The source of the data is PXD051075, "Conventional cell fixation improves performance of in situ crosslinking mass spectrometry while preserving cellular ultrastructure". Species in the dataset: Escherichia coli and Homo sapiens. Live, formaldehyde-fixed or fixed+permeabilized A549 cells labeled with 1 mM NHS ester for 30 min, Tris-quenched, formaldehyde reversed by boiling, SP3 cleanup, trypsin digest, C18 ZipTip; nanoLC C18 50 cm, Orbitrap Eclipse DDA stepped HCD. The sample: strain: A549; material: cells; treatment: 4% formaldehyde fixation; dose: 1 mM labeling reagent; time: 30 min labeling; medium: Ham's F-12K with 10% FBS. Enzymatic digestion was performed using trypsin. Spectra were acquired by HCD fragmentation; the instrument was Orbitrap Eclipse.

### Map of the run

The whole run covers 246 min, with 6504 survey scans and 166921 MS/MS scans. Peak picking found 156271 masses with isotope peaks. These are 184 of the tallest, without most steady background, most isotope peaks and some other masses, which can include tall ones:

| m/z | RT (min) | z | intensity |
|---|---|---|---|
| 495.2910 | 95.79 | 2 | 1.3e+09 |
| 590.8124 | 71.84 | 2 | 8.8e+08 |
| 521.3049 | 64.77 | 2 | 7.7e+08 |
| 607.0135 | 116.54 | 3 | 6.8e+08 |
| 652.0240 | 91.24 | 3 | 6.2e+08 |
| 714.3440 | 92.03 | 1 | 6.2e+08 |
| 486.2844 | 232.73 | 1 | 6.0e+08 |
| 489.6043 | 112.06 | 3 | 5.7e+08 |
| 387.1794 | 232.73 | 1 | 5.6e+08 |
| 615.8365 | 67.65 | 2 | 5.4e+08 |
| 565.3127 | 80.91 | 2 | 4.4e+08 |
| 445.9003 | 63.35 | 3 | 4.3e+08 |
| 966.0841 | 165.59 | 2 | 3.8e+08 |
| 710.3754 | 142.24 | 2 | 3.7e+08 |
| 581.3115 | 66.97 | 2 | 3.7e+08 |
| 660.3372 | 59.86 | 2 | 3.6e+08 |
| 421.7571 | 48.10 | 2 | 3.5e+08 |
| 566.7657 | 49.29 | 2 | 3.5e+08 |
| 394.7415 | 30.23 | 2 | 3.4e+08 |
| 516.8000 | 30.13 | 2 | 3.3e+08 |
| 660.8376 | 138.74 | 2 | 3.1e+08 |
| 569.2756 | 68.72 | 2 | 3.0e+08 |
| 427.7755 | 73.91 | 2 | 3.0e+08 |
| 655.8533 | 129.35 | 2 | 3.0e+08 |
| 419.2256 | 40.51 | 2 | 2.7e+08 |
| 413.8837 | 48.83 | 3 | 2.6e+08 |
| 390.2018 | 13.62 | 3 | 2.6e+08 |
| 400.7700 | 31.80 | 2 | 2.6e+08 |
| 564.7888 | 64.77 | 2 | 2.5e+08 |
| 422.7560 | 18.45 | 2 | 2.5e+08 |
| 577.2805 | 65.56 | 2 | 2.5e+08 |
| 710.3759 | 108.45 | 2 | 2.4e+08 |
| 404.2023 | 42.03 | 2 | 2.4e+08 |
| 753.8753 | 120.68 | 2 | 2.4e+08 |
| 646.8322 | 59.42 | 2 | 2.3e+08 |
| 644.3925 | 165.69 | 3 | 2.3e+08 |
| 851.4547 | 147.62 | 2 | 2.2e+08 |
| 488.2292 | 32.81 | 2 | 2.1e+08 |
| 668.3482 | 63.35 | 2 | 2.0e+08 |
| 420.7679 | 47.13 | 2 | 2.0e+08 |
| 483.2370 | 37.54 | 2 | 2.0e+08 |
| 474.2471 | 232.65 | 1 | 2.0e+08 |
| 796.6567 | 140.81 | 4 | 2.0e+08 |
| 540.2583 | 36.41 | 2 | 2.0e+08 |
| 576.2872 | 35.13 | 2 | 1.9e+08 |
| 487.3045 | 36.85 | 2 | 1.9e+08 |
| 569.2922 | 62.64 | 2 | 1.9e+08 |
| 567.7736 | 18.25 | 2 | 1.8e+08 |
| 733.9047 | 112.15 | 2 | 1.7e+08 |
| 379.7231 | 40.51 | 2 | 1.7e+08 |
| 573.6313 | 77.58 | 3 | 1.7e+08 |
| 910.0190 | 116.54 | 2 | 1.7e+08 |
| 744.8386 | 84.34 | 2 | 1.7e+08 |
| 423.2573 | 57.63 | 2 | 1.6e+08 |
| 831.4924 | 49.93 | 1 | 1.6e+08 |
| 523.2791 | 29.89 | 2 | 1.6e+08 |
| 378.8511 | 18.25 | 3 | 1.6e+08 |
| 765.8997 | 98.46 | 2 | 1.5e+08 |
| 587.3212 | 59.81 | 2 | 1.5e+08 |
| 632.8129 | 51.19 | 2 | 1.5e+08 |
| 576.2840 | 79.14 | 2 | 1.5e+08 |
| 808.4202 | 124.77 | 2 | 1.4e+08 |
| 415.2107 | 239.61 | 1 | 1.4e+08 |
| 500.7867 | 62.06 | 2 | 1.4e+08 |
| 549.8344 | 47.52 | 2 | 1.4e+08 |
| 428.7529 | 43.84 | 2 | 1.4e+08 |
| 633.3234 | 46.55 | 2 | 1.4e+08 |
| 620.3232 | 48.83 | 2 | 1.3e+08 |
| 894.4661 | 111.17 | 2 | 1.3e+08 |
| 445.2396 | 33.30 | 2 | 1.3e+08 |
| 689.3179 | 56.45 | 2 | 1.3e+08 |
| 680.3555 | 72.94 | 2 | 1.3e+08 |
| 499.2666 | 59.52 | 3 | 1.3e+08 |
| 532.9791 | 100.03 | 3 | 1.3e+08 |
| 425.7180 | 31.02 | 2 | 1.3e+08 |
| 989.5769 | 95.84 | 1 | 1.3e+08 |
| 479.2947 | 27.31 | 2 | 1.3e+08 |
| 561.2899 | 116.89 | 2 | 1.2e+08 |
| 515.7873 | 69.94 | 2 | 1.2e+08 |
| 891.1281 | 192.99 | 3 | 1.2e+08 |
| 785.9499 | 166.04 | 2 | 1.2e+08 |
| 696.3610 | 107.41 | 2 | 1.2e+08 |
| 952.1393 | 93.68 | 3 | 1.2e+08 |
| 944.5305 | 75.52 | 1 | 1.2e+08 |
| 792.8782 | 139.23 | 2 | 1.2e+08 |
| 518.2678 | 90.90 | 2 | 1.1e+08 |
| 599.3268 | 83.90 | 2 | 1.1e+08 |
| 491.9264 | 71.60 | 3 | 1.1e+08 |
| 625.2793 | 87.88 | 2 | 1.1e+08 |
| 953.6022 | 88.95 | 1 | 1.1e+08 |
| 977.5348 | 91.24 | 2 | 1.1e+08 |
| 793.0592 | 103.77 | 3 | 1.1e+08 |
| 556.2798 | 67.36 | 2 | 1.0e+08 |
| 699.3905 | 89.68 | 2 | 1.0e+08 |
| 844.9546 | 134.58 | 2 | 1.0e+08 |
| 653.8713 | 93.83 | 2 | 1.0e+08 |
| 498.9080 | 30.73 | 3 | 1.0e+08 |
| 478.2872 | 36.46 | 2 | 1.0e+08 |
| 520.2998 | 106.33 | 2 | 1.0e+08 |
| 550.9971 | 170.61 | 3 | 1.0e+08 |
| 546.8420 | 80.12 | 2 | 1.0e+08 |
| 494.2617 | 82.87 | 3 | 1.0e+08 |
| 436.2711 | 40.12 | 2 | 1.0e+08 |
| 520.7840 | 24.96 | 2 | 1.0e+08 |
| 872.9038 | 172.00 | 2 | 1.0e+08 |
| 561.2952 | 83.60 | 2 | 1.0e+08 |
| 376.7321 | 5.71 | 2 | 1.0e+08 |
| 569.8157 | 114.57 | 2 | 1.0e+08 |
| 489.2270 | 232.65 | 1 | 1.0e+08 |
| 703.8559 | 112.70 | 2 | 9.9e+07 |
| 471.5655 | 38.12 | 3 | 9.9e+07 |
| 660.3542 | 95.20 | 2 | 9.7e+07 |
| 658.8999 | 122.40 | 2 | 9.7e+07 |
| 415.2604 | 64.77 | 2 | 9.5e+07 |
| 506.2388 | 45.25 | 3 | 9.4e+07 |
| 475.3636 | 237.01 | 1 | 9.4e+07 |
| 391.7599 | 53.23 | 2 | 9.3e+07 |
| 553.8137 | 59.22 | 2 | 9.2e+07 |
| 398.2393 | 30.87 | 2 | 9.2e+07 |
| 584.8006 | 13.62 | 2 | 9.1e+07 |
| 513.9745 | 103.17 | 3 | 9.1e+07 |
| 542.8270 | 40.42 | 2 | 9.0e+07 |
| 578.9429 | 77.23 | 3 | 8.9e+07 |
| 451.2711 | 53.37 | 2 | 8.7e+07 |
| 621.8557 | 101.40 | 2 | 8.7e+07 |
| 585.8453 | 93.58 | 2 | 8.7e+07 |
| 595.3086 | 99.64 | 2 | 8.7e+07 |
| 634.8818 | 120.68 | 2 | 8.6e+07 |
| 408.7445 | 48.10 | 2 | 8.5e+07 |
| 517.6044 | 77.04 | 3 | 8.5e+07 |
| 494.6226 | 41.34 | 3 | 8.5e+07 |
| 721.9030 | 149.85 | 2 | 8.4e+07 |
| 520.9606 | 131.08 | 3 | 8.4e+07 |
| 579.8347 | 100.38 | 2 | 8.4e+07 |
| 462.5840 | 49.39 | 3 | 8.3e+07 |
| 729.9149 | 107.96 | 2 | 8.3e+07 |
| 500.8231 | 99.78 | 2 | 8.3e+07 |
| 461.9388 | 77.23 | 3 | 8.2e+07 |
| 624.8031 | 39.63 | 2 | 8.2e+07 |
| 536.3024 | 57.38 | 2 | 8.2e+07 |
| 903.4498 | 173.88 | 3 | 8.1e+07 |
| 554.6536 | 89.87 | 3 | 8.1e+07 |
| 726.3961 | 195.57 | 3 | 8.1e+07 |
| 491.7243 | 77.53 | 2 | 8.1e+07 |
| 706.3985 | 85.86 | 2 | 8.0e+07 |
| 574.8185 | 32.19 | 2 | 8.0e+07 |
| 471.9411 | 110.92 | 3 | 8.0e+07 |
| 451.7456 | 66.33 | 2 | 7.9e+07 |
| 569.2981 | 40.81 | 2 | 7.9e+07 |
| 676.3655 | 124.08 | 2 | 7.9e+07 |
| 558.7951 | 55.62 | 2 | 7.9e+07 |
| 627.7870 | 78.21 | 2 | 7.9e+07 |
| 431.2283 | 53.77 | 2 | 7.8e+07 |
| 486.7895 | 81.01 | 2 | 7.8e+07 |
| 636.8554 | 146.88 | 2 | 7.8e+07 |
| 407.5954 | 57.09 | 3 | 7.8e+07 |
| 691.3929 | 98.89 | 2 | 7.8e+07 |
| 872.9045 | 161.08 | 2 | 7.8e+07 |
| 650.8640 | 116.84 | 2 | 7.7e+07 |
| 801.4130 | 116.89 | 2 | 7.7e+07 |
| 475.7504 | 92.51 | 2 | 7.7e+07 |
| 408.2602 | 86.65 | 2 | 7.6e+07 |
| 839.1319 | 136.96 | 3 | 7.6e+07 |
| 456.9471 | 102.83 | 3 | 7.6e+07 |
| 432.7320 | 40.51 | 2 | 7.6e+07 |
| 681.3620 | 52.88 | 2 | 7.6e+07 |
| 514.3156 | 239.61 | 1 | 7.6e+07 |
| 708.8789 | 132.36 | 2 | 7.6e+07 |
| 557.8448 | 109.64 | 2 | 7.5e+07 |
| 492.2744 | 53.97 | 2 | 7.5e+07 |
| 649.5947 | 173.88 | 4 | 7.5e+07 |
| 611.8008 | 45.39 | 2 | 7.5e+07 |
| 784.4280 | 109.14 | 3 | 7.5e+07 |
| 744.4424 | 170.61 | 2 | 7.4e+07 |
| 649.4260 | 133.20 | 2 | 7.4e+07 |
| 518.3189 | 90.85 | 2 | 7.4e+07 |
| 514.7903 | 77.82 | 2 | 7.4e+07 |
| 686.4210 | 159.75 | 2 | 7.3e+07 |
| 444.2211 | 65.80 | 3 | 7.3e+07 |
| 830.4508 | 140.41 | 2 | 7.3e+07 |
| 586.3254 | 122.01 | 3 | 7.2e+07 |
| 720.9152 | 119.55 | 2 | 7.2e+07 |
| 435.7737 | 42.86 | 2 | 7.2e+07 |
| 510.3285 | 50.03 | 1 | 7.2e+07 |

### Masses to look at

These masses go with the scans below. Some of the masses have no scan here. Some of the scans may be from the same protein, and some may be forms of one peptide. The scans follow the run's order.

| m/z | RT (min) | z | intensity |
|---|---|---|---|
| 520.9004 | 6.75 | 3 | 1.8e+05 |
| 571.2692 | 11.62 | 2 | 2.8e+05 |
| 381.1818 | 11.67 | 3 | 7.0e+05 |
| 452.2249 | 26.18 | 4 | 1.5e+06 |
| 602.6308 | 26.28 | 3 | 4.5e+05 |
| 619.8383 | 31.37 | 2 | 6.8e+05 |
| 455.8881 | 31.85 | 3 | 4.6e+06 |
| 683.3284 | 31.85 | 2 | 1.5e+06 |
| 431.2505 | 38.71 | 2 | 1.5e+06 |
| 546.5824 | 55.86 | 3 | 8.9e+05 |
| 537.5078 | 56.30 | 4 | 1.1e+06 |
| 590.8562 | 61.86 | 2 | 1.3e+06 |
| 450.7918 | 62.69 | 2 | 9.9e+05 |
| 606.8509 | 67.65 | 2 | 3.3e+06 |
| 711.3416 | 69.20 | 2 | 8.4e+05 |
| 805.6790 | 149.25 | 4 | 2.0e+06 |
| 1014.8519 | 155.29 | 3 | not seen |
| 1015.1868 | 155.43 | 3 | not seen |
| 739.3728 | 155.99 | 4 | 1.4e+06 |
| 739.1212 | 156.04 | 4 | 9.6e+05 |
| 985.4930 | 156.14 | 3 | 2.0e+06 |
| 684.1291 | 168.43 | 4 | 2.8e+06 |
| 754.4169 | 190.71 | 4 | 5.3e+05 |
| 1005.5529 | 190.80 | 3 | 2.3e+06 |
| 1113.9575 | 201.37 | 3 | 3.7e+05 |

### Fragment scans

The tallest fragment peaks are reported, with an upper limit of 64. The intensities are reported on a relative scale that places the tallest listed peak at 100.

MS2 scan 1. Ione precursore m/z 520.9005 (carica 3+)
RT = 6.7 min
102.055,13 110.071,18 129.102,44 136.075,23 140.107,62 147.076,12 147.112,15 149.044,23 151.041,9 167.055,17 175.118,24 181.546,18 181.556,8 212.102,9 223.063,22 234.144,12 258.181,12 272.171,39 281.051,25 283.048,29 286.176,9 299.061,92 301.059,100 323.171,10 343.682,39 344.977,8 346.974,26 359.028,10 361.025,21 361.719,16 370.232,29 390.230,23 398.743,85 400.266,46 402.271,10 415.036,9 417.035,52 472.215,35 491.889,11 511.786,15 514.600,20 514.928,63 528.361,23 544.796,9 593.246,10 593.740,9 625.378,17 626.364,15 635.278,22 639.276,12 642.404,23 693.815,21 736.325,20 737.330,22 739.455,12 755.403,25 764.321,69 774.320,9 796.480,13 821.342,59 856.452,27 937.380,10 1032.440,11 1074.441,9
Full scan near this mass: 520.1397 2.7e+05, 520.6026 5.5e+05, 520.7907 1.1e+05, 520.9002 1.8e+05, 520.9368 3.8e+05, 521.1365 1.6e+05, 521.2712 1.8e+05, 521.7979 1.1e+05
Fragment assignments:
m/z 147.112: y1 +K
m/z 234.144: y2 +S
m/z 774.320: y6
m/z 937.380: y7 +Y
m/z 1074.441: y8 +H
m/z 693.815: y10^2 +K[+56.0262]Q
m/z 737.330: y11^2 +S
m/z 491.889: y11^3
m/z 129.102: y1-H2O
m/z 593.246: y9-NH3^2
m/z 147.076: a2
m/z 102.055: immonium E
m/z 110.071: immonium H
m/z 136.075: immonium Y
Likeliest peptide: SSK[+56.0262]QHYNC[+57.0215]EHSK
Estimated probability: 40%

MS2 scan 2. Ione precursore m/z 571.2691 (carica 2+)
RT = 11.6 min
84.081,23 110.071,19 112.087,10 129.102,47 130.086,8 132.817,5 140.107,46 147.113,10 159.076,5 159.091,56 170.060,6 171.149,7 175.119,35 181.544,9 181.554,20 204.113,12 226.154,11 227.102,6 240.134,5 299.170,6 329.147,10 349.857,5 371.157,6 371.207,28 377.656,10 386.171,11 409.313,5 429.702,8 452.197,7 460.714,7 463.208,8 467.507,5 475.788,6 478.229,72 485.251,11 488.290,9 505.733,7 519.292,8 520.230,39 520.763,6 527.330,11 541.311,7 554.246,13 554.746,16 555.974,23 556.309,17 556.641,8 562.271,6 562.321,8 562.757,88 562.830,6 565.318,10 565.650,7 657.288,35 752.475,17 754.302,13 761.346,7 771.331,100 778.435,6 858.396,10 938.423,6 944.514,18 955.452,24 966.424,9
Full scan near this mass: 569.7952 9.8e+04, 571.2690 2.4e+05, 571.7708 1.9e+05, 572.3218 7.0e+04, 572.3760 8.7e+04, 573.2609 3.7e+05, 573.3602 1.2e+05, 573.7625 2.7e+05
Fragment assignments:
m/z 175.119: y1 +R
m/z 463.208: y3 +C[+57.0215]Q
m/z 520.230: y4 +G
m/z 657.288: y5 +H
m/z 329.147: y5^2
m/z 771.331: y6 +N
m/z 386.171: y6^2
m/z 955.452: y7 +K[+56.0262]
m/z 478.229: y7^2
m/z 371.207: b2 +WK[+56.0262]
m/z 485.251: b3 +N
m/z 754.302: y6-NH3
m/z 377.656: y6-NH3^2
m/z 938.423: y7-NH3
m/z 562.757: prec-NH3^2
m/z 299.170: int. K[+56.0262]N
m/z 110.071: immonium H
m/z 112.087: immonium R-NH3
m/z 159.091: immonium W
Likeliest peptide: WK[+56.0262]NHGC[+57.0215]QR
Estimated probability: 90%

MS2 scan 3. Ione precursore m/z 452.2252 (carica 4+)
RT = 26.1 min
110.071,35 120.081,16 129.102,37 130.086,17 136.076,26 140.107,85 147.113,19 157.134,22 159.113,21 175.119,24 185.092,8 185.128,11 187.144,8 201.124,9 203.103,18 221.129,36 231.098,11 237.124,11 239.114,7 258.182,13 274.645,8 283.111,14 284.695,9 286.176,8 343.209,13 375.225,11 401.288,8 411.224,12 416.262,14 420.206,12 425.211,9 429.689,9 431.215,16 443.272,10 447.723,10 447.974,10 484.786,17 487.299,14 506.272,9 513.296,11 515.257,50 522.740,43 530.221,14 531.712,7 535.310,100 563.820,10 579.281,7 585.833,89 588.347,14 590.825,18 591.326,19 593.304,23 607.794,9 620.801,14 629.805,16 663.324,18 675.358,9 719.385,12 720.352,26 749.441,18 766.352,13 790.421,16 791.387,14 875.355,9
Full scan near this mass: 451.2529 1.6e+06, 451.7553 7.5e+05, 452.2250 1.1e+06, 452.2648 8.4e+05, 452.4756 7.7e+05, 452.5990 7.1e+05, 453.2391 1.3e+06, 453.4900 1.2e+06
Fragment assignments:
m/z 147.113: y1 +K
m/z 411.224: y3 +TY
m/z 274.645: y4^2 +H
m/z 431.215: y10^3
m/z 515.257: b5
m/z 522.740: b9^2
m/z 579.281: b10^2 +I
m/z 629.805: b11^2 +T
m/z 420.206: b11^3
m/z 129.102: y1-H2O
m/z 130.086: y1-NH3
m/z 620.801: b11-H2O^2
m/z 159.113: a2
m/z 447.723: prec-H2O^4
m/z 530.221: int. DERE
m/z 110.071: immonium H
m/z 136.076: immonium Y
m/z 447.974: prec-H2O^4 isotope
Likeliest peptide: SVGRDEREDITHTYK
Estimated probability: 90%

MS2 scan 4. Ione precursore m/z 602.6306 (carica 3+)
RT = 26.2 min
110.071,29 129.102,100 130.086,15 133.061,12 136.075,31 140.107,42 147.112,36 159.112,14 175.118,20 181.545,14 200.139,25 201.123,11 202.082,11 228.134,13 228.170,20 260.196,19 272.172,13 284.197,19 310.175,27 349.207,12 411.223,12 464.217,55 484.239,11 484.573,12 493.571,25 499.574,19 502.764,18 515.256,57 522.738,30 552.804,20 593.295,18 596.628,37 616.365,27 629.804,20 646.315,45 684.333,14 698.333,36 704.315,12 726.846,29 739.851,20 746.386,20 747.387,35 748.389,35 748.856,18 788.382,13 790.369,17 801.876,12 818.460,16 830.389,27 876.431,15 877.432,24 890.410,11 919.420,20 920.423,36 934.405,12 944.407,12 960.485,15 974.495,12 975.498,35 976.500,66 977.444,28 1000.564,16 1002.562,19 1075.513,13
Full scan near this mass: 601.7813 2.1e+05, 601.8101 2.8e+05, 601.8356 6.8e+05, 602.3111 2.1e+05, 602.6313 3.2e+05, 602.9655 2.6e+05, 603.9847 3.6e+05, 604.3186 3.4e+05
The same neutral mass as scan 3, in a different charge state and at about the same time. Shared peaks include scan 3's b5, b9^2, b11^2, y1 and y3.
Fragment assignments:
m/z 147.112: y1 +K
m/z 310.175: y2 +Y
m/z 411.223: y3 +T
m/z 877.432: y7
m/z 646.315: y10^2 +ERE
m/z 515.256: b5
m/z 522.738: b9^2
m/z 629.804: b11^2 +IT
m/z 698.333: b12^2 +H
m/z 748.856: b13^2 +T
m/z 830.389: b14^2 +Y
m/z 129.102: y1-H2O
m/z 130.086: y1-NH3
m/z 801.876: y13-NH3^2
m/z 739.851: b13-H2O^2
m/z 159.112: a2
m/z 596.628: prec-H2O^3
m/z 110.071: immonium H
m/z 136.075: immonium Y
Likeliest peptide: SVGRDEREDITHTYK
Estimated probability: 99%

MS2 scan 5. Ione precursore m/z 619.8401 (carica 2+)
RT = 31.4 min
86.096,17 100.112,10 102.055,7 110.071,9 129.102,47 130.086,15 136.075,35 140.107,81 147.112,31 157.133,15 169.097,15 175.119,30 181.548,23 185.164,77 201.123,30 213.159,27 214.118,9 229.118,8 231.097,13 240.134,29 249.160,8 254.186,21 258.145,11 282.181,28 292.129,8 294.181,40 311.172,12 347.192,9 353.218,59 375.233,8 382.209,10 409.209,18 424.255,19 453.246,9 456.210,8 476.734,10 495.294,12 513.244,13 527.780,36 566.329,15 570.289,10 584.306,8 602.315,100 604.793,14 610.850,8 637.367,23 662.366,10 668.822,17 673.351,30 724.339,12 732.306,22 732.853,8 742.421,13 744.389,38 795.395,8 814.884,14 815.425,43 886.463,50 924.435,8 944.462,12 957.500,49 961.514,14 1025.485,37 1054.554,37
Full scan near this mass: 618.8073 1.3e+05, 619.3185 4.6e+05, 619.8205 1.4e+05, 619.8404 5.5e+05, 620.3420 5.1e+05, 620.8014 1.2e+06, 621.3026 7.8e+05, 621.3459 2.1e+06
Fragment assignments:
m/z 147.112: y1 +K
m/z 347.192: y3 +AE
m/z 602.315: y6 +PGT
m/z 673.351: y7 +A
m/z 744.389: y8 +A
m/z 815.425: y9 +A
m/z 886.463: y10 +A
m/z 957.500: y11 +A
m/z 1054.554: y12 +P
m/z 527.780: y12^2
m/z 282.181: b2 +K[+56.0262]P
m/z 353.218: b3 +A
m/z 424.255: b4 +A
m/z 495.294: b5 +A
m/z 566.329: b6 +A
m/z 637.367: b7 +A
m/z 129.102: y1-H2O
m/z 130.086: y1-NH3
m/z 258.145: y2-H2O
m/z 584.306: y6-H2O
m/z 157.133: a1
m/z 254.186: a2
m/z 169.097: int. PA
m/z 214.118: int. AAA
m/z 240.134: int. PAA
m/z 311.172: int. PAAA
m/z 382.209: int. PAAAA
m/z 453.246: int. PAAAAA
m/z 456.210: int. PGTAE
m/z 102.055: immonium E
Likeliest peptide: K[+56.0262]PAAAAAPGTAEK
Estimated probability: 90%

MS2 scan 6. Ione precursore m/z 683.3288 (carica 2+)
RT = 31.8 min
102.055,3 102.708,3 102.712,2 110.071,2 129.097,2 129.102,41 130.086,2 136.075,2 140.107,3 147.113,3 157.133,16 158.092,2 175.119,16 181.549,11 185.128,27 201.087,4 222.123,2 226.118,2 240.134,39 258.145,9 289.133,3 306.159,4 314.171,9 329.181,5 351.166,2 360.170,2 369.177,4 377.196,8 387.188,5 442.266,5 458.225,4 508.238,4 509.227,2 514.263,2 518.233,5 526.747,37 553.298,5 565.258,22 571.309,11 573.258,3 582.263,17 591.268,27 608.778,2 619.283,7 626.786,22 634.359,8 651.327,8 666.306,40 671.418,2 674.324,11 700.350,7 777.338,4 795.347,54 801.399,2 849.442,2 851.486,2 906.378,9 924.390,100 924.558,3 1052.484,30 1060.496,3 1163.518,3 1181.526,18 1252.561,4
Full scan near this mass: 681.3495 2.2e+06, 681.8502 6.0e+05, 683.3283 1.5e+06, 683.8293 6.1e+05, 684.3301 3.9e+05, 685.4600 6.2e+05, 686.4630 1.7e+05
Fragment assignments:
m/z 175.119: y1 +R
m/z 306.159: y2 +M
m/z 377.196: y3 +A
m/z 508.238: y4 +M
m/z 565.258: y5 +G
m/z 666.306: y6 +T
m/z 795.347: y7 +E
m/z 924.390: y8 +E
m/z 1052.484: y9 +K
m/z 526.747: y9^2
m/z 1181.526: y10 +E
m/z 591.268: y10^2
m/z 1252.561: y11 +A
m/z 626.786: y11^2
m/z 185.128: b2 +LA
m/z 314.171: b3 +E
m/z 442.266: b4 +K
m/z 571.309: b5 +E
m/z 700.350: b6 +E
m/z 801.399: b7 +T
m/z 1060.496: b10 +GMA
m/z 158.092: y1-NH3
m/z 289.133: y2-NH3
m/z 360.170: y3-NH3
m/z 777.338: y7-H2O
m/z 906.378: y8-H2O
m/z 518.233: y9-NH3^2
m/z 1163.518: y10-H2O
m/z 582.263: y10-H2O^2
m/z 553.298: b5-H2O
m/z 157.133: a2
m/z 674.324: prec-H2O^2
m/z 201.087: int. AE
m/z 240.134: int. EK-H2O
m/z 258.145: int. EK
m/z 329.181: int. AEK
m/z 369.177: int. EKE-H2O
m/z 387.188: int. EKE
m/z 458.225: int. AEKE
m/z 102.055: immonium E
Likeliest peptide: LAEKEETGMAMR
Estimated probability: 99%

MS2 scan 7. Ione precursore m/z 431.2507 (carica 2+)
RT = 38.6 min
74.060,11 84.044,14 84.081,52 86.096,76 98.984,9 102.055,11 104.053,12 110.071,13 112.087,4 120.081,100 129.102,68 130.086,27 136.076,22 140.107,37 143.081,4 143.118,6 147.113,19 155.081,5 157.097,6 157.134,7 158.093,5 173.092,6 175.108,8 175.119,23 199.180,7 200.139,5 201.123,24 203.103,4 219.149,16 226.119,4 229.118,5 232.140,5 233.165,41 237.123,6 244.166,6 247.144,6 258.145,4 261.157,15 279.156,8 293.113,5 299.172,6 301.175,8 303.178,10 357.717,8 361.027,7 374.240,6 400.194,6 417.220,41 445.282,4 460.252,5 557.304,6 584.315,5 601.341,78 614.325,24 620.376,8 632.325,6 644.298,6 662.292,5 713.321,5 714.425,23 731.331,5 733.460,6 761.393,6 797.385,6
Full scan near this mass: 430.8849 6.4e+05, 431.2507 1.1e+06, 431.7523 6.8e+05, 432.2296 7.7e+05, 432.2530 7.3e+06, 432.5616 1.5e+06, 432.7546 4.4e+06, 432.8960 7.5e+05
Fragment assignments:
m/z 175.119: y1 +R
m/z 232.140: y2 +G
m/z 303.178: y3 +A
m/z 417.220: y4 +N
m/z 601.341: y5 +K[+56.0262]
m/z 301.175: y5^2
m/z 714.425: y6 +L
m/z 357.717: y6^2
m/z 261.157: b2 +FL
m/z 445.282: b3 +K[+56.0262]
m/z 158.093: y1-NH3
m/z 400.194: y4-NH3
m/z 584.315: y5-NH3
m/z 233.165: a2
m/z 299.172: int. K[+56.0262]N
m/z 86.096: immonium L/I
m/z 112.087: immonium R-NH3
m/z 120.081: immonium F
Likeliest peptide: FLK[+56.0262]NAGR
Estimated probability: 90%

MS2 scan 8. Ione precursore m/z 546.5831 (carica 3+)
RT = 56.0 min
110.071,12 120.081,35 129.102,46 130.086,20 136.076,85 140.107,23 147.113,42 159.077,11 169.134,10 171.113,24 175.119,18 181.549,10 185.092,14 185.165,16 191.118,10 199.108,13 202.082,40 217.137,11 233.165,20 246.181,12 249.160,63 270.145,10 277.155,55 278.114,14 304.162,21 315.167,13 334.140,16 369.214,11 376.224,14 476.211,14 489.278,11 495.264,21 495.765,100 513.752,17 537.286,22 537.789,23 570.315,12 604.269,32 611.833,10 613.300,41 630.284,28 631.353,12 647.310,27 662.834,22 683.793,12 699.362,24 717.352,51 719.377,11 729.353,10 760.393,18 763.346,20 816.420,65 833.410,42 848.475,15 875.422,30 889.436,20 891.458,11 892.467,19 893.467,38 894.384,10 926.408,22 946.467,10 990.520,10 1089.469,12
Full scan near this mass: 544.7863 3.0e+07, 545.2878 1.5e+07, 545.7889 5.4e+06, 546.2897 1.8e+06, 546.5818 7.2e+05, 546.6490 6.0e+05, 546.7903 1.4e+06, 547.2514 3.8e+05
Fragment assignments:
m/z 147.113: y1 +K
m/z 763.346: y6
m/z 926.408: y7 +Y
m/z 1089.469: y8 +Y
m/z 683.793: y10^2 +YN
m/z 159.077: b2 +TG
m/z 129.102: y1-H2O
m/z 130.086: y1-NH3
m/z 136.076: immonium Y
Likeliest peptide: TGLYNYYDDEKEK
Estimated probability: 90%

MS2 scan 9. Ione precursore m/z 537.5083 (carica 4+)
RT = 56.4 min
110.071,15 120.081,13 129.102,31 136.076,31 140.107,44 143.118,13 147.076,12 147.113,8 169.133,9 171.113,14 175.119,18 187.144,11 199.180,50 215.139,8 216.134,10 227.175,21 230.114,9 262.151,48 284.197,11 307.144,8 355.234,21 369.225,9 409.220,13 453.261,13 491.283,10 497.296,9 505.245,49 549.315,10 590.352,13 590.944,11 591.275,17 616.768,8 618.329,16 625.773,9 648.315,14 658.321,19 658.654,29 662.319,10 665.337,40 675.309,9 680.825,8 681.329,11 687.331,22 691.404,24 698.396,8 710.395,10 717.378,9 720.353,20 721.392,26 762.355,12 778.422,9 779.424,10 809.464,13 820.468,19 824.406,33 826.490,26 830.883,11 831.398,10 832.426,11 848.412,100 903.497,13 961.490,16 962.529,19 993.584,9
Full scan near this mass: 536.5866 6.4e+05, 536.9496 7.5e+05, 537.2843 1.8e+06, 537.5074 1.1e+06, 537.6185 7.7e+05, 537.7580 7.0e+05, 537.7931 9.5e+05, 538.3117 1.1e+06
Fragment assignments:
m/z 175.119: y1 +R
m/z 549.315: y4 +INF
m/z 820.468: y6 +SK[+56.0262]
m/z 680.825: y10^2
m/z 762.355: y11^2 +Y
m/z 830.883: y12^2 +H
m/z 658.321: y14^3 +K[+56.0262]Q
m/z 687.331: y15^3 +S
m/z 147.076: a2
m/z 110.071: immonium H
m/z 120.081: immonium F
m/z 136.076: immonium Y
m/z 658.654: y14^3 isotope
m/z 681.329: y10^2 isotope
Likeliest peptide: SSK[+56.0262]QHYNC[+57.0215]EHSK[+56.0262]INFR
Estimated probability: 70%

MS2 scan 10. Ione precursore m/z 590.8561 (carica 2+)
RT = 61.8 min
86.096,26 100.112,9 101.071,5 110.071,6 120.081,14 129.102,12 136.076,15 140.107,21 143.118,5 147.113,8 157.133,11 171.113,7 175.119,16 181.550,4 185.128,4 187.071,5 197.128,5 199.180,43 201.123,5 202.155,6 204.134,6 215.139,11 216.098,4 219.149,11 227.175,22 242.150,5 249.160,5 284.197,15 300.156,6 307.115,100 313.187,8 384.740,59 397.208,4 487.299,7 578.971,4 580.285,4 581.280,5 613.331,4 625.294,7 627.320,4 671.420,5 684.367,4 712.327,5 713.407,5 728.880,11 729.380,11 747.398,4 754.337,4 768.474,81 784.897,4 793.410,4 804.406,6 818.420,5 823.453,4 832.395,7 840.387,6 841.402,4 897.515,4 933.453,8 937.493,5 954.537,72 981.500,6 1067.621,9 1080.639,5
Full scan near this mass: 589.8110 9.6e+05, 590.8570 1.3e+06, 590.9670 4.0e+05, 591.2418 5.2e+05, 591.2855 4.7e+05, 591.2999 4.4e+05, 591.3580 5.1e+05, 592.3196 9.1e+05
Fragment assignments:
m/z 175.119: y1 +R
m/z 487.299: y3 +QK[+56.0262]
m/z 671.420: y4 +K[+56.0262]
m/z 768.474: y5 +P
m/z 384.740: y5^2
m/z 897.515: y6 +E
m/z 954.537: y7 +G
m/z 1067.621: y8 +L
m/z 227.175: b2 +IL
m/z 284.197: b3 +G
m/z 199.180: a2
m/z 143.118: int. LG-CO
m/z 171.113: int. LG
m/z 187.071: int. GE
m/z 300.156: int. LGE
m/z 313.187: int. K[+56.0262]Q
m/z 397.208: int. LGEP
m/z 86.096: immonium L/I
m/z 101.071: immonium Q
Likeliest peptide: ILGEPK[+56.0262]QK[+56.0262]R
Estimated probability: 90%

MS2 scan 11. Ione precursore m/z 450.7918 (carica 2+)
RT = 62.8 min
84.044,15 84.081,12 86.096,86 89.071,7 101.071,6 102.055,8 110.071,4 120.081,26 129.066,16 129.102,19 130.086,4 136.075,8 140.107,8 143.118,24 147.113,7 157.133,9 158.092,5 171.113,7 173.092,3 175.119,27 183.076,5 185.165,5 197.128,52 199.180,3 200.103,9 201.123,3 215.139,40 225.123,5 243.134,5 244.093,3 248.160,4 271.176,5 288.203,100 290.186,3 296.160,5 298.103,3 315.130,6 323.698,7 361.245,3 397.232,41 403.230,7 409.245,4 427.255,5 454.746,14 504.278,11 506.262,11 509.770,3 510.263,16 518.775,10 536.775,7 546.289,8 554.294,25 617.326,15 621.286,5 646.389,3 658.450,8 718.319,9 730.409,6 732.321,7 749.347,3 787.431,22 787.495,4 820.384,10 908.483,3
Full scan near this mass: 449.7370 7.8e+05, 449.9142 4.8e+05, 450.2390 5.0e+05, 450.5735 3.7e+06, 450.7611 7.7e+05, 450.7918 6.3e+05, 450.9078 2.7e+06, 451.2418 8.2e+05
Fragment assignments:
m/z 147.113: y1 +K
m/z 248.160: y2 +T
m/z 361.245: y3 +L
m/z 658.450: y5 +K[+56.0262]L
m/z 787.495: y6 +E
m/z 243.134: b2 +LE
m/z 427.255: b3 +K[+56.0262]
m/z 129.102: y1-H2O
m/z 130.086: y1-NH3
m/z 225.123: b2-H2O
m/z 409.245: b3-H2O
m/z 215.139: a2
m/z 84.044: immonium E-H2O
m/z 84.081: immonium K-NH3
m/z 86.096: immonium L/I
m/z 102.055: immonium E
Likeliest peptide: LEK[+56.0262]LLTK
Estimated probability: 75%

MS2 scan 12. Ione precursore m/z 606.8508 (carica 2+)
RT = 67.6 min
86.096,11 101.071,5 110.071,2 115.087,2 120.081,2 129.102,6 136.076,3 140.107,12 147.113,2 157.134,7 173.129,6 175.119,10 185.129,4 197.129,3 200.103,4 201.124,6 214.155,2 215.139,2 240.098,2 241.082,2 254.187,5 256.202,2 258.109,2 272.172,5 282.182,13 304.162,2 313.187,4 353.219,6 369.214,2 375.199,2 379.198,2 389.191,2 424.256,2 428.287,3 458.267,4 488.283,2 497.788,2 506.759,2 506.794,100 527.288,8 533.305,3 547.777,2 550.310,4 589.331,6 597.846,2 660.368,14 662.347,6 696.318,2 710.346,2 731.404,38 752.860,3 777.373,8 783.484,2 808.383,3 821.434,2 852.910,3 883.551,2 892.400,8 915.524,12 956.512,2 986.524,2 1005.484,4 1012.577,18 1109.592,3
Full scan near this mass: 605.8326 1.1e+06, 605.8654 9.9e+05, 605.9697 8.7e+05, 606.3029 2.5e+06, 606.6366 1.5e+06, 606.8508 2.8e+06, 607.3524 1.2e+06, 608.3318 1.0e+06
Fragment assignments:
m/z 175.119: y1 +R
m/z 304.162: y2 +E
m/z 375.199: y3 +A
m/z 488.283: y4 +L
m/z 589.331: y5 +T
m/z 660.368: y6 +A
m/z 731.404: y7 +A
m/z 915.524: y8 +K[+56.0262]
m/z 458.267: y8^2
m/z 1012.577: y9 +P
m/z 506.794: y9^2
m/z 550.310: y10^2 +S
m/z 201.124: b2 +LS
m/z 497.788: y9-H2O^2
m/z 173.129: a2
m/z 597.846: prec-H2O^2
m/z 157.134: int. LA-CO
m/z 185.129: int. LA
m/z 197.129: int. TL-H2O
m/z 215.139: int. TL
m/z 254.187: int. PK[+56.0262]-CO
m/z 282.182: int. PK[+56.0262]
m/z 353.219: int. PK[+56.0262]A
m/z 369.214: int. SPK[+56.0262]
m/z 424.256: int. PK[+56.0262]AA
m/z 86.096: immonium L/I
Likeliest peptide: LSPK[+56.0262]AATLAER
Estimated probability: 90%

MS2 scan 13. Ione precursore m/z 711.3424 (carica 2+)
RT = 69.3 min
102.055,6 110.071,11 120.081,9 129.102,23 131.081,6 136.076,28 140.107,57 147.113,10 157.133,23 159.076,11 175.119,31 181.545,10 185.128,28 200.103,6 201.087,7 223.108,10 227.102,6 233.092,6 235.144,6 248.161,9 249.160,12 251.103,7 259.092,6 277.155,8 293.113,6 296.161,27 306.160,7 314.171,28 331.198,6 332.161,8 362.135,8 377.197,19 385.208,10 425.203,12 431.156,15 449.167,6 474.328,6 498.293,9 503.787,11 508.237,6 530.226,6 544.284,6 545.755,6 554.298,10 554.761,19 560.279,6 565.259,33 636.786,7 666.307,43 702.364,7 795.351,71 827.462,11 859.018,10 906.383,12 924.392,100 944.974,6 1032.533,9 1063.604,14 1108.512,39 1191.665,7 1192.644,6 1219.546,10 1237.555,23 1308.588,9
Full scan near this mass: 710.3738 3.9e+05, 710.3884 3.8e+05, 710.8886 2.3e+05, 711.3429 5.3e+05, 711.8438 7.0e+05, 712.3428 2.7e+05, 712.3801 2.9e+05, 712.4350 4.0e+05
Relative to scan 6, this peptide measures about 56.03 Da heavier. Recurring here: that scan's y1, y2, y3, y4, y5, y6, y7 and y8. Shifted by that mass, divided by the ion's charge: scan 6's b4 to 498.293, y9 to 1108.512, y9^2 to 554.761, y10 to 1237.555, y11 to 1308.588.
Fragment assignments:
m/z 175.119: y1 +R
m/z 306.160: y2 +M
m/z 377.197: y3 +A
m/z 508.237: y4 +M
m/z 565.259: y5 +G
m/z 666.307: y6 +T
m/z 795.351: y7 +E
m/z 924.392: y8 +E
m/z 1108.512: y9 +K[+56.0262]
m/z 554.761: y9^2
m/z 1237.555: y10 +E
m/z 1308.588: y11 +A
m/z 185.128: b2 +LA
m/z 314.171: b3 +E
m/z 498.293: b4 +K[+56.0262]
m/z 906.383: y8-H2O
m/z 545.755: y9-H2O^2
m/z 1219.546: y10-H2O
m/z 296.161: b3-H2O
m/z 157.133: a2
m/z 131.081: int. TG-CO
m/z 159.076: int. TG
m/z 201.087: int. AE
m/z 259.092: int. EE
m/z 385.208: int. AEK[+56.0262]
m/z 102.055: immonium E
Likeliest peptide: LAEK[+56.0262]EETGMAMR
Estimated probability: 90%

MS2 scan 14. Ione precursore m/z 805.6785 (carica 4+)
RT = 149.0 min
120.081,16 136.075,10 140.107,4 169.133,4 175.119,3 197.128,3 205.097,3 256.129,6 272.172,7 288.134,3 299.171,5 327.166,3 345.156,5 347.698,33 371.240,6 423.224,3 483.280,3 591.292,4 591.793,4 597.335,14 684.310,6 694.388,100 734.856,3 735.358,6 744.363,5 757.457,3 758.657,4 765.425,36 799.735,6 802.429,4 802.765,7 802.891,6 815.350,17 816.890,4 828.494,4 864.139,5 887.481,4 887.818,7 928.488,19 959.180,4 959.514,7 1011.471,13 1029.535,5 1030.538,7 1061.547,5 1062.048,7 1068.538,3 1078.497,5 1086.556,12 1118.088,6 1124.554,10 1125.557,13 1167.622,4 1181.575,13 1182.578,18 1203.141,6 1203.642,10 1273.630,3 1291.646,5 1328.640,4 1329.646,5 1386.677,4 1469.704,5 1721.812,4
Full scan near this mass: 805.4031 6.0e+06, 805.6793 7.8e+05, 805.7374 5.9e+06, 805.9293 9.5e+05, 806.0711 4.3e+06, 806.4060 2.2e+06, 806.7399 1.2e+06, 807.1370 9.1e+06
Fragment assignments:
m/z 175.119: y1 +R
m/z 757.457: y7
m/z 828.494: y8 +A
m/z 483.280: y9^2 +H
m/z 597.335: y11^2 +EV
m/z 1061.547: y19^2
m/z 1118.088: y20^2 +L
m/z 1167.622: y21^2 +V
m/z 1203.141: y22^2 +A
m/z 802.429: y22^3
m/z 887.481: y24^3 +AK[+56.0262]
m/z 959.180: y26^3 +SQ
m/z 256.129: b3-H2O
m/z 327.166: b4-H2O
m/z 802.765: y22^3 isotope
m/z 887.818: y24^3 isotope
m/z 959.514: y26^3 isotope
m/z 1062.048: y19^2 isotope
m/z 1203.642: y22^2 isotope
Likeliest peptide: ATTASQAK[+56.0262]AVLSAEQLRDEEVHAGLGELLR
Estimated probability: 40%

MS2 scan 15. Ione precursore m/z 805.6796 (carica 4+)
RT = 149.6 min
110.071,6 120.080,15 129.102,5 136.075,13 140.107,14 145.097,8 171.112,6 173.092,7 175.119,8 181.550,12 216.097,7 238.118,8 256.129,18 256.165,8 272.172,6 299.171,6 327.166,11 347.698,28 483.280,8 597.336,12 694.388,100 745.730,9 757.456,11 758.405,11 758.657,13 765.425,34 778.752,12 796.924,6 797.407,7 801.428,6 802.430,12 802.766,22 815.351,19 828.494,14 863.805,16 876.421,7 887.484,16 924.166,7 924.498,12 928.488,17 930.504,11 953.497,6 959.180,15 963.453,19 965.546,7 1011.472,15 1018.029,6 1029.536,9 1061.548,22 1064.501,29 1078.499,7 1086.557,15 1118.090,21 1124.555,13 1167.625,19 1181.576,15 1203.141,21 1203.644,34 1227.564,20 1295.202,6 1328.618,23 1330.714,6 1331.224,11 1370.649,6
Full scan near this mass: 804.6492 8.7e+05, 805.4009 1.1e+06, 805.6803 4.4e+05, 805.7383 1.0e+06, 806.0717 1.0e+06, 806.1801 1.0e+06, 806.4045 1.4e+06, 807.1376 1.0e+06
Fragment assignments:
m/z 175.119: y1 +R
m/z 757.456: y7
m/z 828.494: y8 +A
m/z 965.546: y9 +H
m/z 483.280: y9^2
m/z 597.336: y11^2 +EV
m/z 1018.029: y18^2
m/z 1061.548: y19^2 +S
m/z 1118.090: y20^2 +L
m/z 745.730: y20^3
m/z 1167.625: y21^2 +V
m/z 778.752: y21^3
m/z 1203.141: y22^2 +A
m/z 802.430: y22^3
m/z 1295.202: y23^2 +K[+56.0262]
m/z 863.805: y23^3
m/z 1330.714: y24^2 +A
m/z 887.484: y24^3
m/z 959.180: y26^3 +SQ
m/z 173.092: b2 +AT
m/z 256.129: b3-H2O
m/z 327.166: b4-H2O
m/z 145.097: a2
m/z 801.428: prec-NH3^4
m/z 299.171: int. AGLG
m/z 110.071: immonium H
m/z 802.766: y22^3 isotope
m/z 1203.644: y22^2 isotope
m/z 1331.224: y24^2 isotope
Likeliest peptide: ATTASQAK[+56.0262]AVLSAEQLRDEEVHAGLGELLR
Estimated probability: 90%

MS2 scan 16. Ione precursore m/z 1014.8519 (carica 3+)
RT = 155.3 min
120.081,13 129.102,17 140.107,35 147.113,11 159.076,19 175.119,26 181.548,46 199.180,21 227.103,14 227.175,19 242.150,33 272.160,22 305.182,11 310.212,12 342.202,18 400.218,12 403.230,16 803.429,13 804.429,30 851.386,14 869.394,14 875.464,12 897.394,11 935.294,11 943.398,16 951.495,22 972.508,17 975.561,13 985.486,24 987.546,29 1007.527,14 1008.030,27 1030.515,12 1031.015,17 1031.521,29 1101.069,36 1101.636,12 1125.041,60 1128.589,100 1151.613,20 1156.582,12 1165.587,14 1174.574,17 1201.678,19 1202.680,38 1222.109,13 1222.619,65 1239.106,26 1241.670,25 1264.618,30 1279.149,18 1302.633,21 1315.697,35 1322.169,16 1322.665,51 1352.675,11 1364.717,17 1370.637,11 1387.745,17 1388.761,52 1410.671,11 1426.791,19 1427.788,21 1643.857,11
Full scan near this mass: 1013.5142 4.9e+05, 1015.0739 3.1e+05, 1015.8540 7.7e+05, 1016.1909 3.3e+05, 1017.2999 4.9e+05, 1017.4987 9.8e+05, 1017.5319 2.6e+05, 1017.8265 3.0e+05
Fragment assignments:
m/z 175.119: y1 +R
m/z 403.230: y3 +VE
m/z 803.429: y6 +TK[+56.0262]D
m/z 1128.589: y9 +PEV
m/z 1241.670: y10 +L
m/z 1426.791: y12 +GK
m/z 1007.527: y18^2
m/z 1222.109: y21^2 +NEW
m/z 1322.169: y23^2 +SI
m/z 159.076: b2 +SA
m/z 272.160: b3 +L
m/z 400.218: b4 +Q
m/z 1156.582: y20-NH3^2
m/z 1008.030: y18^2 isotope
m/z 1427.788: y12 isotope
Likeliest peptide: SALQSINEWAAQTTDGKLPEVTK[+56.0262]DVER
Estimated probability: 35%

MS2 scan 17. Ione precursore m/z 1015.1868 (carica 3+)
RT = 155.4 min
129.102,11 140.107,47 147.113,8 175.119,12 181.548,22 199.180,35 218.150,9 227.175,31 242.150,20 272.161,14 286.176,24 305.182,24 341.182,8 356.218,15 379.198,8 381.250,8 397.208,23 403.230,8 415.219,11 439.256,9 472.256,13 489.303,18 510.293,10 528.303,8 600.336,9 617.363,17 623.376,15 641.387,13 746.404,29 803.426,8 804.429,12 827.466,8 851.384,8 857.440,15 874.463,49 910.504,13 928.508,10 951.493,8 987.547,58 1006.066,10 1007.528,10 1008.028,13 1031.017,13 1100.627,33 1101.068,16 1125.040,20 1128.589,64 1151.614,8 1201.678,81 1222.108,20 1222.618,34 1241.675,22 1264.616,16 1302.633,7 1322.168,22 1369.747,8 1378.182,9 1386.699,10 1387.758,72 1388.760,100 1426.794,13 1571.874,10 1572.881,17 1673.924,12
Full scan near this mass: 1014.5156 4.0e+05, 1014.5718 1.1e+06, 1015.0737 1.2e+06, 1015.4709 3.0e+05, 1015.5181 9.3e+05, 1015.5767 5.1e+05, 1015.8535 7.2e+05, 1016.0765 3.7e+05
Fragment assignments:
m/z 175.119: y1 +R
m/z 403.230: y3 +VE
m/z 803.426: y6 +TK[+56.0262]D
m/z 1128.589: y9 +PEV
m/z 1241.675: y10 +L
m/z 1426.794: y12 +GK
m/z 1007.528: y18^2
m/z 1222.108: y21^2 +NEW
m/z 1322.168: y23^2 +SI
m/z 272.161: b3 +SAL
m/z 600.336: b6 +QSI
m/z 804.429: y6 isotope
m/z 1008.028: y18^2 isotope
m/z 1222.618: y21^2 isotope
Likeliest peptide: SALQSINEWAAQTTDGKLPEVTK[+56.0262]DVER as its M+1 isotope
Estimated probability: 40%

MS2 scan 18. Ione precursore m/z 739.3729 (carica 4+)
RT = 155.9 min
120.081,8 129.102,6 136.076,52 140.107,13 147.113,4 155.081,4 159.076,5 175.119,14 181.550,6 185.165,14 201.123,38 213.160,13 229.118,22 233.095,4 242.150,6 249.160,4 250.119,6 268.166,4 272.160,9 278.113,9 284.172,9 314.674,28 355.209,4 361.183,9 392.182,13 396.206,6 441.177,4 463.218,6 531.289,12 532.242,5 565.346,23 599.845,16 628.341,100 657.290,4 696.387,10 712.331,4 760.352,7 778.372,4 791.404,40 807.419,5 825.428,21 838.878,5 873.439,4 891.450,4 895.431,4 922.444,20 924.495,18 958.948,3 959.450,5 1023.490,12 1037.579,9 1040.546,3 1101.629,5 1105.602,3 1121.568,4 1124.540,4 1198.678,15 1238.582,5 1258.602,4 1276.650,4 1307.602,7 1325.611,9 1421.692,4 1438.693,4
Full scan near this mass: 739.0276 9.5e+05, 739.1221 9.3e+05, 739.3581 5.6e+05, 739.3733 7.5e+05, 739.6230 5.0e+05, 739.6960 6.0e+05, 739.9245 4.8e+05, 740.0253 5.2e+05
Fragment assignments:
m/z 147.113: y1 +K
m/z 284.172: y2 +H
m/z 355.209: y3 +A
m/z 565.346: y5 +PL
m/z 696.387: y6 +M
m/z 825.428: y7 +E
m/z 924.495: y8 +V
m/z 1037.579: y9 +I
m/z 1121.568: y18^2
m/z 159.076: b2 +TG
m/z 272.160: b3 +L
m/z 712.331: b6 +YNY
m/z 958.948: b15^2
m/z 129.102: y1-H2O
m/z 807.419: y7-H2O
m/z 532.242: b5-NH3
m/z 441.177: int. YNY
m/z 136.076: immonium Y
m/z 959.450: b15^2 isotope
Likeliest peptide: TGLYNYYDDEK[+56.0262]EKLQIVEMPLAHK as its M+1 isotope
Estimated probability: 20%
Other candidates: TGLYNYYDDEKEK[+56.0262]LQIVEMPLAHK as its M+1 isotope (prob. 20%)
The doubt is over which residue is modified.

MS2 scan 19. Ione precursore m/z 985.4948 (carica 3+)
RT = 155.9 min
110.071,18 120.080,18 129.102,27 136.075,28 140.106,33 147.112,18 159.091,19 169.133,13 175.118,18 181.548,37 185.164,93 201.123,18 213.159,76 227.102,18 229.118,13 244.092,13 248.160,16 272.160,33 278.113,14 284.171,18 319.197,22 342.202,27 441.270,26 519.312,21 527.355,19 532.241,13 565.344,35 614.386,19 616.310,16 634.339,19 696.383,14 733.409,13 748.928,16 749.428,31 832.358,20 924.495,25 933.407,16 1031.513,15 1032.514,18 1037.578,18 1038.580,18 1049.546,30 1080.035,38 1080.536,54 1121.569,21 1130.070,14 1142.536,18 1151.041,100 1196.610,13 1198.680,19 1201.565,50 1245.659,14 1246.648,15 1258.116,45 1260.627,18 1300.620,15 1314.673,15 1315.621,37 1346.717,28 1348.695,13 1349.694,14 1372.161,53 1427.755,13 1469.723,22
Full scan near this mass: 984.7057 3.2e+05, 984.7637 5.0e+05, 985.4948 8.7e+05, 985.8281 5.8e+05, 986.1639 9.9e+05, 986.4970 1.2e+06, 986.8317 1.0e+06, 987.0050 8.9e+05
Fragment assignments:
m/z 147.112: y1 +K
m/z 248.160: y2 +T
m/z 319.197: y3 +A
m/z 519.312: y5 +TV
m/z 634.339: y6 +D
m/z 733.409: y7 +V
m/z 1049.546: y10 +STQ
m/z 1196.610: y11 +F
m/z 1469.723: y13 +SW
m/z 213.159: b2 +VI
m/z 441.270: b4 +LD
m/z 129.102: y1-H2O
m/z 201.123: y4-NH3^2
m/z 1032.514: y10-NH3
m/z 185.164: a2
m/z 272.160: int. TVA
m/z 342.202: int. ILD
m/z 120.080: immonium F
m/z 136.075: immonium Y
m/z 159.091: immonium W
Likeliest peptide: VILDLTPNYRGENSWFSTQVDTVATK
Estimated probability: 90%

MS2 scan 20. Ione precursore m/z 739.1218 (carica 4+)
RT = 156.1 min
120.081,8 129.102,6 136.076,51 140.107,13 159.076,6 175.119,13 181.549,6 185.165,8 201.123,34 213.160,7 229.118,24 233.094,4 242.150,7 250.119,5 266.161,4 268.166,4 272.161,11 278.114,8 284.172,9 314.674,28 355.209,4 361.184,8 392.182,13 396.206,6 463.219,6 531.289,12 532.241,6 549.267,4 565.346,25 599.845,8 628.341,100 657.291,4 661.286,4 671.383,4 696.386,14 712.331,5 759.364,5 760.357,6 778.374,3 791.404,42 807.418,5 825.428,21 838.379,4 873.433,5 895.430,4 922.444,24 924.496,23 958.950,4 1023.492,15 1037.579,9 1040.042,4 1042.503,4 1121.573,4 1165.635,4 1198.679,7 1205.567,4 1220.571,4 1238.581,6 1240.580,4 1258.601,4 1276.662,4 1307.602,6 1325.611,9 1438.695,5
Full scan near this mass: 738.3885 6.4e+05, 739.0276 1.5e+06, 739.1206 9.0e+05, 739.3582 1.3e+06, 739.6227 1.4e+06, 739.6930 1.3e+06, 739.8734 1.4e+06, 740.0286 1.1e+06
Fragment assignments:
m/z 284.172: y2 +HK
m/z 355.209: y3 +A
m/z 565.346: y5 +PL
m/z 696.386: y6 +M
m/z 825.428: y7 +E
m/z 924.496: y8 +V
m/z 1037.579: y9 +I
m/z 1165.635: y10 +Q
m/z 1040.042: y17^2
m/z 1121.573: y18^2 +Y
m/z 159.076: b2 +TG
m/z 272.161: b3 +L
m/z 549.267: b5 +YN
m/z 712.331: b6 +Y
m/z 838.379: b13^2
m/z 958.950: b15^2 +LQ
m/z 129.102: y1-H2O
m/z 266.161: y2-H2O
m/z 807.418: y7-H2O
m/z 532.241: b5-NH3
m/z 136.076: immonium Y
Likeliest peptide: TGLYNYYDDEKEK[+56.0262]LQIVEMPLAHK
Estimated probability: 55%
Other candidates: TGLYNYYDDEK[+56.0262]EKLQIVEMPLAHK (prob. 25%)
The doubt is over which residue is modified.

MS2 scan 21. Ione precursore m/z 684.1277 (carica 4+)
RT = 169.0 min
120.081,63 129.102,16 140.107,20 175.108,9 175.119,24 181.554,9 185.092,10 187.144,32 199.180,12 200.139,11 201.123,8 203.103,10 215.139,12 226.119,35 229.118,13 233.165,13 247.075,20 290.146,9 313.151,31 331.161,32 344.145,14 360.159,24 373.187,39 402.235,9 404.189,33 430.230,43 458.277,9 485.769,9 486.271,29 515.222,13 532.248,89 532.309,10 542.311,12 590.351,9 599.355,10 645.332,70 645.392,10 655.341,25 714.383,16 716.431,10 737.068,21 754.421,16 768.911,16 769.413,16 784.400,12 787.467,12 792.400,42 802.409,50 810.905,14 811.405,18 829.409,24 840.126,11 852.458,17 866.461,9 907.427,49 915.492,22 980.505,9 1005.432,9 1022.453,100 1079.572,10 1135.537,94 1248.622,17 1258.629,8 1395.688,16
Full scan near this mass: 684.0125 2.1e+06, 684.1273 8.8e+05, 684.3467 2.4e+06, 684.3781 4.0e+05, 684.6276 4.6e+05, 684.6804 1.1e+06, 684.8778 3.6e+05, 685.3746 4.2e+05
Fragment assignments:
m/z 590.351: y5
m/z 866.461: y7 +FE
m/z 980.505: y8 +N
m/z 1079.572: y9 +V
m/z 754.421: y19^3
m/z 247.075: b2 +MD
m/z 360.159: b3 +L
m/z 129.102: y1-H2O
m/z 120.081: immonium F
Likeliest peptide: MDLLPLHMGLHK[+56.0262]LVVNFESDKLK
Estimated probability: 30%

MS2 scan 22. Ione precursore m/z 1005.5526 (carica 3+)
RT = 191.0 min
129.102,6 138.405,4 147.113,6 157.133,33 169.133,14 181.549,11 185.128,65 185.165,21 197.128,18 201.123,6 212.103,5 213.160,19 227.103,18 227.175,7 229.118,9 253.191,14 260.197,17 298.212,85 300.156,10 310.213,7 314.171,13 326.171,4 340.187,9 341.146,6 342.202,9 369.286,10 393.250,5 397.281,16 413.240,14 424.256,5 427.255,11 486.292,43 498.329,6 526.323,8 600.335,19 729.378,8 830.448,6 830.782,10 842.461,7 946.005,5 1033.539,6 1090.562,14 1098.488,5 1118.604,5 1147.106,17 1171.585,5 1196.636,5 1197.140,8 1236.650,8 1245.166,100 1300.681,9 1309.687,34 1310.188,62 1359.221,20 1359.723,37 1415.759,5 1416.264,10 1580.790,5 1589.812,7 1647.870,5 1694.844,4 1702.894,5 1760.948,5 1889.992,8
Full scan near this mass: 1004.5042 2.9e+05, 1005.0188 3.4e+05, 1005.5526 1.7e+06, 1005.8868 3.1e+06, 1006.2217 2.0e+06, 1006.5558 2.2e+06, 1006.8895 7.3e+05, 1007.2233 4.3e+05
Fragment assignments:
m/z 147.113: y1 +K
m/z 260.197: y2 +I
m/z 486.292: y4 +PE
m/z 600.335: y5 +N
m/z 729.378: y6 +E
m/z 842.461: y7 +L
m/z 1118.604: y9 +LY
m/z 1589.812: y13
m/z 1702.894: y14 +L
m/z 1033.539: y17^2 +SYL
m/z 1090.562: y18^2 +N
m/z 1147.106: y19^2 +I
m/z 1196.636: y20^2 +V
m/z 1245.166: y21^2 +P
m/z 1309.687: y22^2 +E
m/z 1359.221: y23^2 +V
m/z 1415.759: y24^2 +L
m/z 185.128: b2 +AL
m/z 298.212: b3 +L
m/z 397.281: b4 +V
m/z 526.323: b5 +E
m/z 129.102: y1-H2O
m/z 1236.650: y21-NH3^2
m/z 1300.681: y22-H2O^2
m/z 157.133: a2
m/z 369.286: a4
m/z 498.329: a5
m/z 169.133: int. PV-CO
m/z 185.165: int. LV-CO
m/z 197.128: int. PV
m/z 201.123: int. VE-CO
m/z 212.103: int. NP
m/z 213.160: int. LV
m/z 227.103: int. EP
m/z 227.175: int. LL
m/z 229.118: int. VE
m/z 310.213: int. PVI
m/z 314.171: int. LAE
m/z 326.171: int. VEP
m/z 340.187: int. PEI
m/z 341.146: int. ENP
m/z 342.202: int. LVE
m/z 424.256: int. PVIN
m/z 427.255: int. LLAE
m/z 1197.140: y20^2 isotope
m/z 1310.188: y22^2 isotope
m/z 1359.723: y23^2 isotope
m/z 1416.264: y24^2 isotope
Likeliest peptide: ALLVEPVINSYLLAERDLYLENPEIK
Estimated probability: 99%

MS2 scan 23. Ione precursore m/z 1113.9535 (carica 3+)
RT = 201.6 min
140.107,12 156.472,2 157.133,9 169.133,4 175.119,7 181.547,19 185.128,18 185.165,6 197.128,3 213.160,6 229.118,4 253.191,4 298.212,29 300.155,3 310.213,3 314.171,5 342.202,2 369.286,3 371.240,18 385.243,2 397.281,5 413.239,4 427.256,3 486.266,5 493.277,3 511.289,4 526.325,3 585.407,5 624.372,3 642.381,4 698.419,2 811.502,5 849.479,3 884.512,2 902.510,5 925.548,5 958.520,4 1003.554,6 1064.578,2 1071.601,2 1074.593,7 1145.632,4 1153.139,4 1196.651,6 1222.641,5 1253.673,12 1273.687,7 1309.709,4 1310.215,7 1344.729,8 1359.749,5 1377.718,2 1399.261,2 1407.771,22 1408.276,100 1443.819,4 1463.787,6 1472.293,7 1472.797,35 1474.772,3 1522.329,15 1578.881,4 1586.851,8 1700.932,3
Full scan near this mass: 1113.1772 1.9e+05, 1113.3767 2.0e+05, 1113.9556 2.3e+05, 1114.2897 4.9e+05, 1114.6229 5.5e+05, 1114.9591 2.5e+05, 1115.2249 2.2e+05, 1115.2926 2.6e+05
Fragment assignments:
m/z 175.119: y1 +R
m/z 585.407: y4 +IK[+56.0262]I
m/z 811.502: y6 +PE
m/z 925.548: y7 +N
m/z 1443.819: y11
m/z 1309.709: y21^2
m/z 1407.771: y23^2 +PV
m/z 1472.293: y24^2 +E
m/z 185.128: b2 +AL
m/z 298.212: b3 +L
m/z 397.281: b4 +V
m/z 526.325: b5 +E
m/z 1399.261: y23-NH3^2
m/z 1463.787: y24-NH3^2
m/z 157.133: a2
m/z 369.286: a4
m/z 310.213: int. PVI
m/z 314.171: int. LAE
m/z 342.202: int. LVE
m/z 427.256: int. EIK[+56.0262]
m/z 511.289: int. PVINS
m/z 1310.215: y21^2 isotope
Likeliest peptide: ALLVEPVINSYLLAERDLYLENPEIK[+56.0262]IR
Estimated probability: 35%

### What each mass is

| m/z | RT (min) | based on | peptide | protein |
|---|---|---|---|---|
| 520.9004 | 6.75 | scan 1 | SSK[+56.0262]QHYNC[+57.0215]EHSK (only a guess) | SERPINH1, if the peptide is right |
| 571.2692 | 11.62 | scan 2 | WK[+56.0262]NHGC[+57.0215]QR | TGM2 |
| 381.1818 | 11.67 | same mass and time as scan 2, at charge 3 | WK[+56.0262]NHGC[+57.0215]QR | TGM2 |
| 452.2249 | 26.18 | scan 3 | SVGRDEREDITHTYK | TGM2 |
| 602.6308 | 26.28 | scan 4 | SVGRDEREDITHTYK | TGM2 |
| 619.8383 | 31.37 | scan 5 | K[+56.0262]PAAAAAPGTAEK | SERPINH1 |
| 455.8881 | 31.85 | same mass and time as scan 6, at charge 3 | LAEKEETGMAMR | TGM2 |
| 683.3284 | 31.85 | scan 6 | LAEKEETGMAMR | TGM2 |
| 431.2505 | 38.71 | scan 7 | FLK[+56.0262]NAGR | TGM2 |
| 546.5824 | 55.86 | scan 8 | TGLYNYYDDEKEK | SERPINH1 |
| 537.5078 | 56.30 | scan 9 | SSK[+56.0262]QHYNC[+57.0215]EHSK[+56.0262]INFR (uncertain) | SERPINH1, if the peptide is right |
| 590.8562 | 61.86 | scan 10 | ILGEPK[+56.0262]QK[+56.0262]R | TGM2 |
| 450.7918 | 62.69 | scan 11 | LEK[+56.0262]LLTK (uncertain) | SERPINH1 (or a close relative), if the peptide is right |
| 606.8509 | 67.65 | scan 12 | LSPK[+56.0262]AATLAER | SERPINH1 |
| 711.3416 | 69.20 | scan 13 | LAEK[+56.0262]EETGMAMR | TGM2 |
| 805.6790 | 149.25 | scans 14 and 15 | ATTASQAK[+56.0262]AVLSAEQLRDEEVHAGLGELLR | SERPINH1 |
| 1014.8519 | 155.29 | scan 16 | SALQSINEWAAQTTDGKLPEVTK[+56.0262]DVER (only a guess) | SERPINH1, if the peptide is right |
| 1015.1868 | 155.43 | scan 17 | SALQSINEWAAQTTDGKLPEVTK[+56.0262]DVER as its M+1 isotope (only a guess) | SERPINH1, if the peptide is right |
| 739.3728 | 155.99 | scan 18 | TGLYNYYDDEK[+56.0262]EKLQIVEMPLAHK as its M+1 isotope (only a guess) | SERPINH1, if the peptide is right |
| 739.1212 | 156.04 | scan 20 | TGLYNYYDDEKEK[+56.0262]LQIVEMPLAHK (uncertain) | SERPINH1, if the peptide is right |
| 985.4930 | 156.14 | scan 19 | VILDLTPNYRGENSWFSTQVDTVATK | SLC3A2 |
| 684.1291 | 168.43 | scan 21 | MDLLPLHMGLHK[+56.0262]LVVNFESDKLK (only a guess) | TGM2, if the peptide is right |
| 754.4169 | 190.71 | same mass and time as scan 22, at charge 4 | ALLVEPVINSYLLAERDLYLENPEIK | TGM2 |
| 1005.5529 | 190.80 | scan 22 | ALLVEPVINSYLLAERDLYLENPEIK | TGM2 |
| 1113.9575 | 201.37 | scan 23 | ALLVEPVINSYLLAERDLYLENPEIK[+56.0262]IR (only a guess) | TGM2, if the peptide is right |

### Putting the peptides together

- Scans 2, 3, 4, 6, 7, 10, 13 and 22: 6 peptides of Protein-glutamine gamma-glutamyltransferase 2 (TGM2, P21980). These scans cover residues 203-209, 264-271, 430-444, 465-476, 565-590 and 593-601 of its 687 residues. Scans 21 and 23 may belong here too.
- Scans 5, 8, 12 and 15: 4 peptides of Serpin H1 (SERPINH1, P50454). These scans cover residues 23-46, 87-116 and 240-252 of its 418 residues. Scans 1, 9, 11, 14, 16, 17, 18 and 20 may belong here too.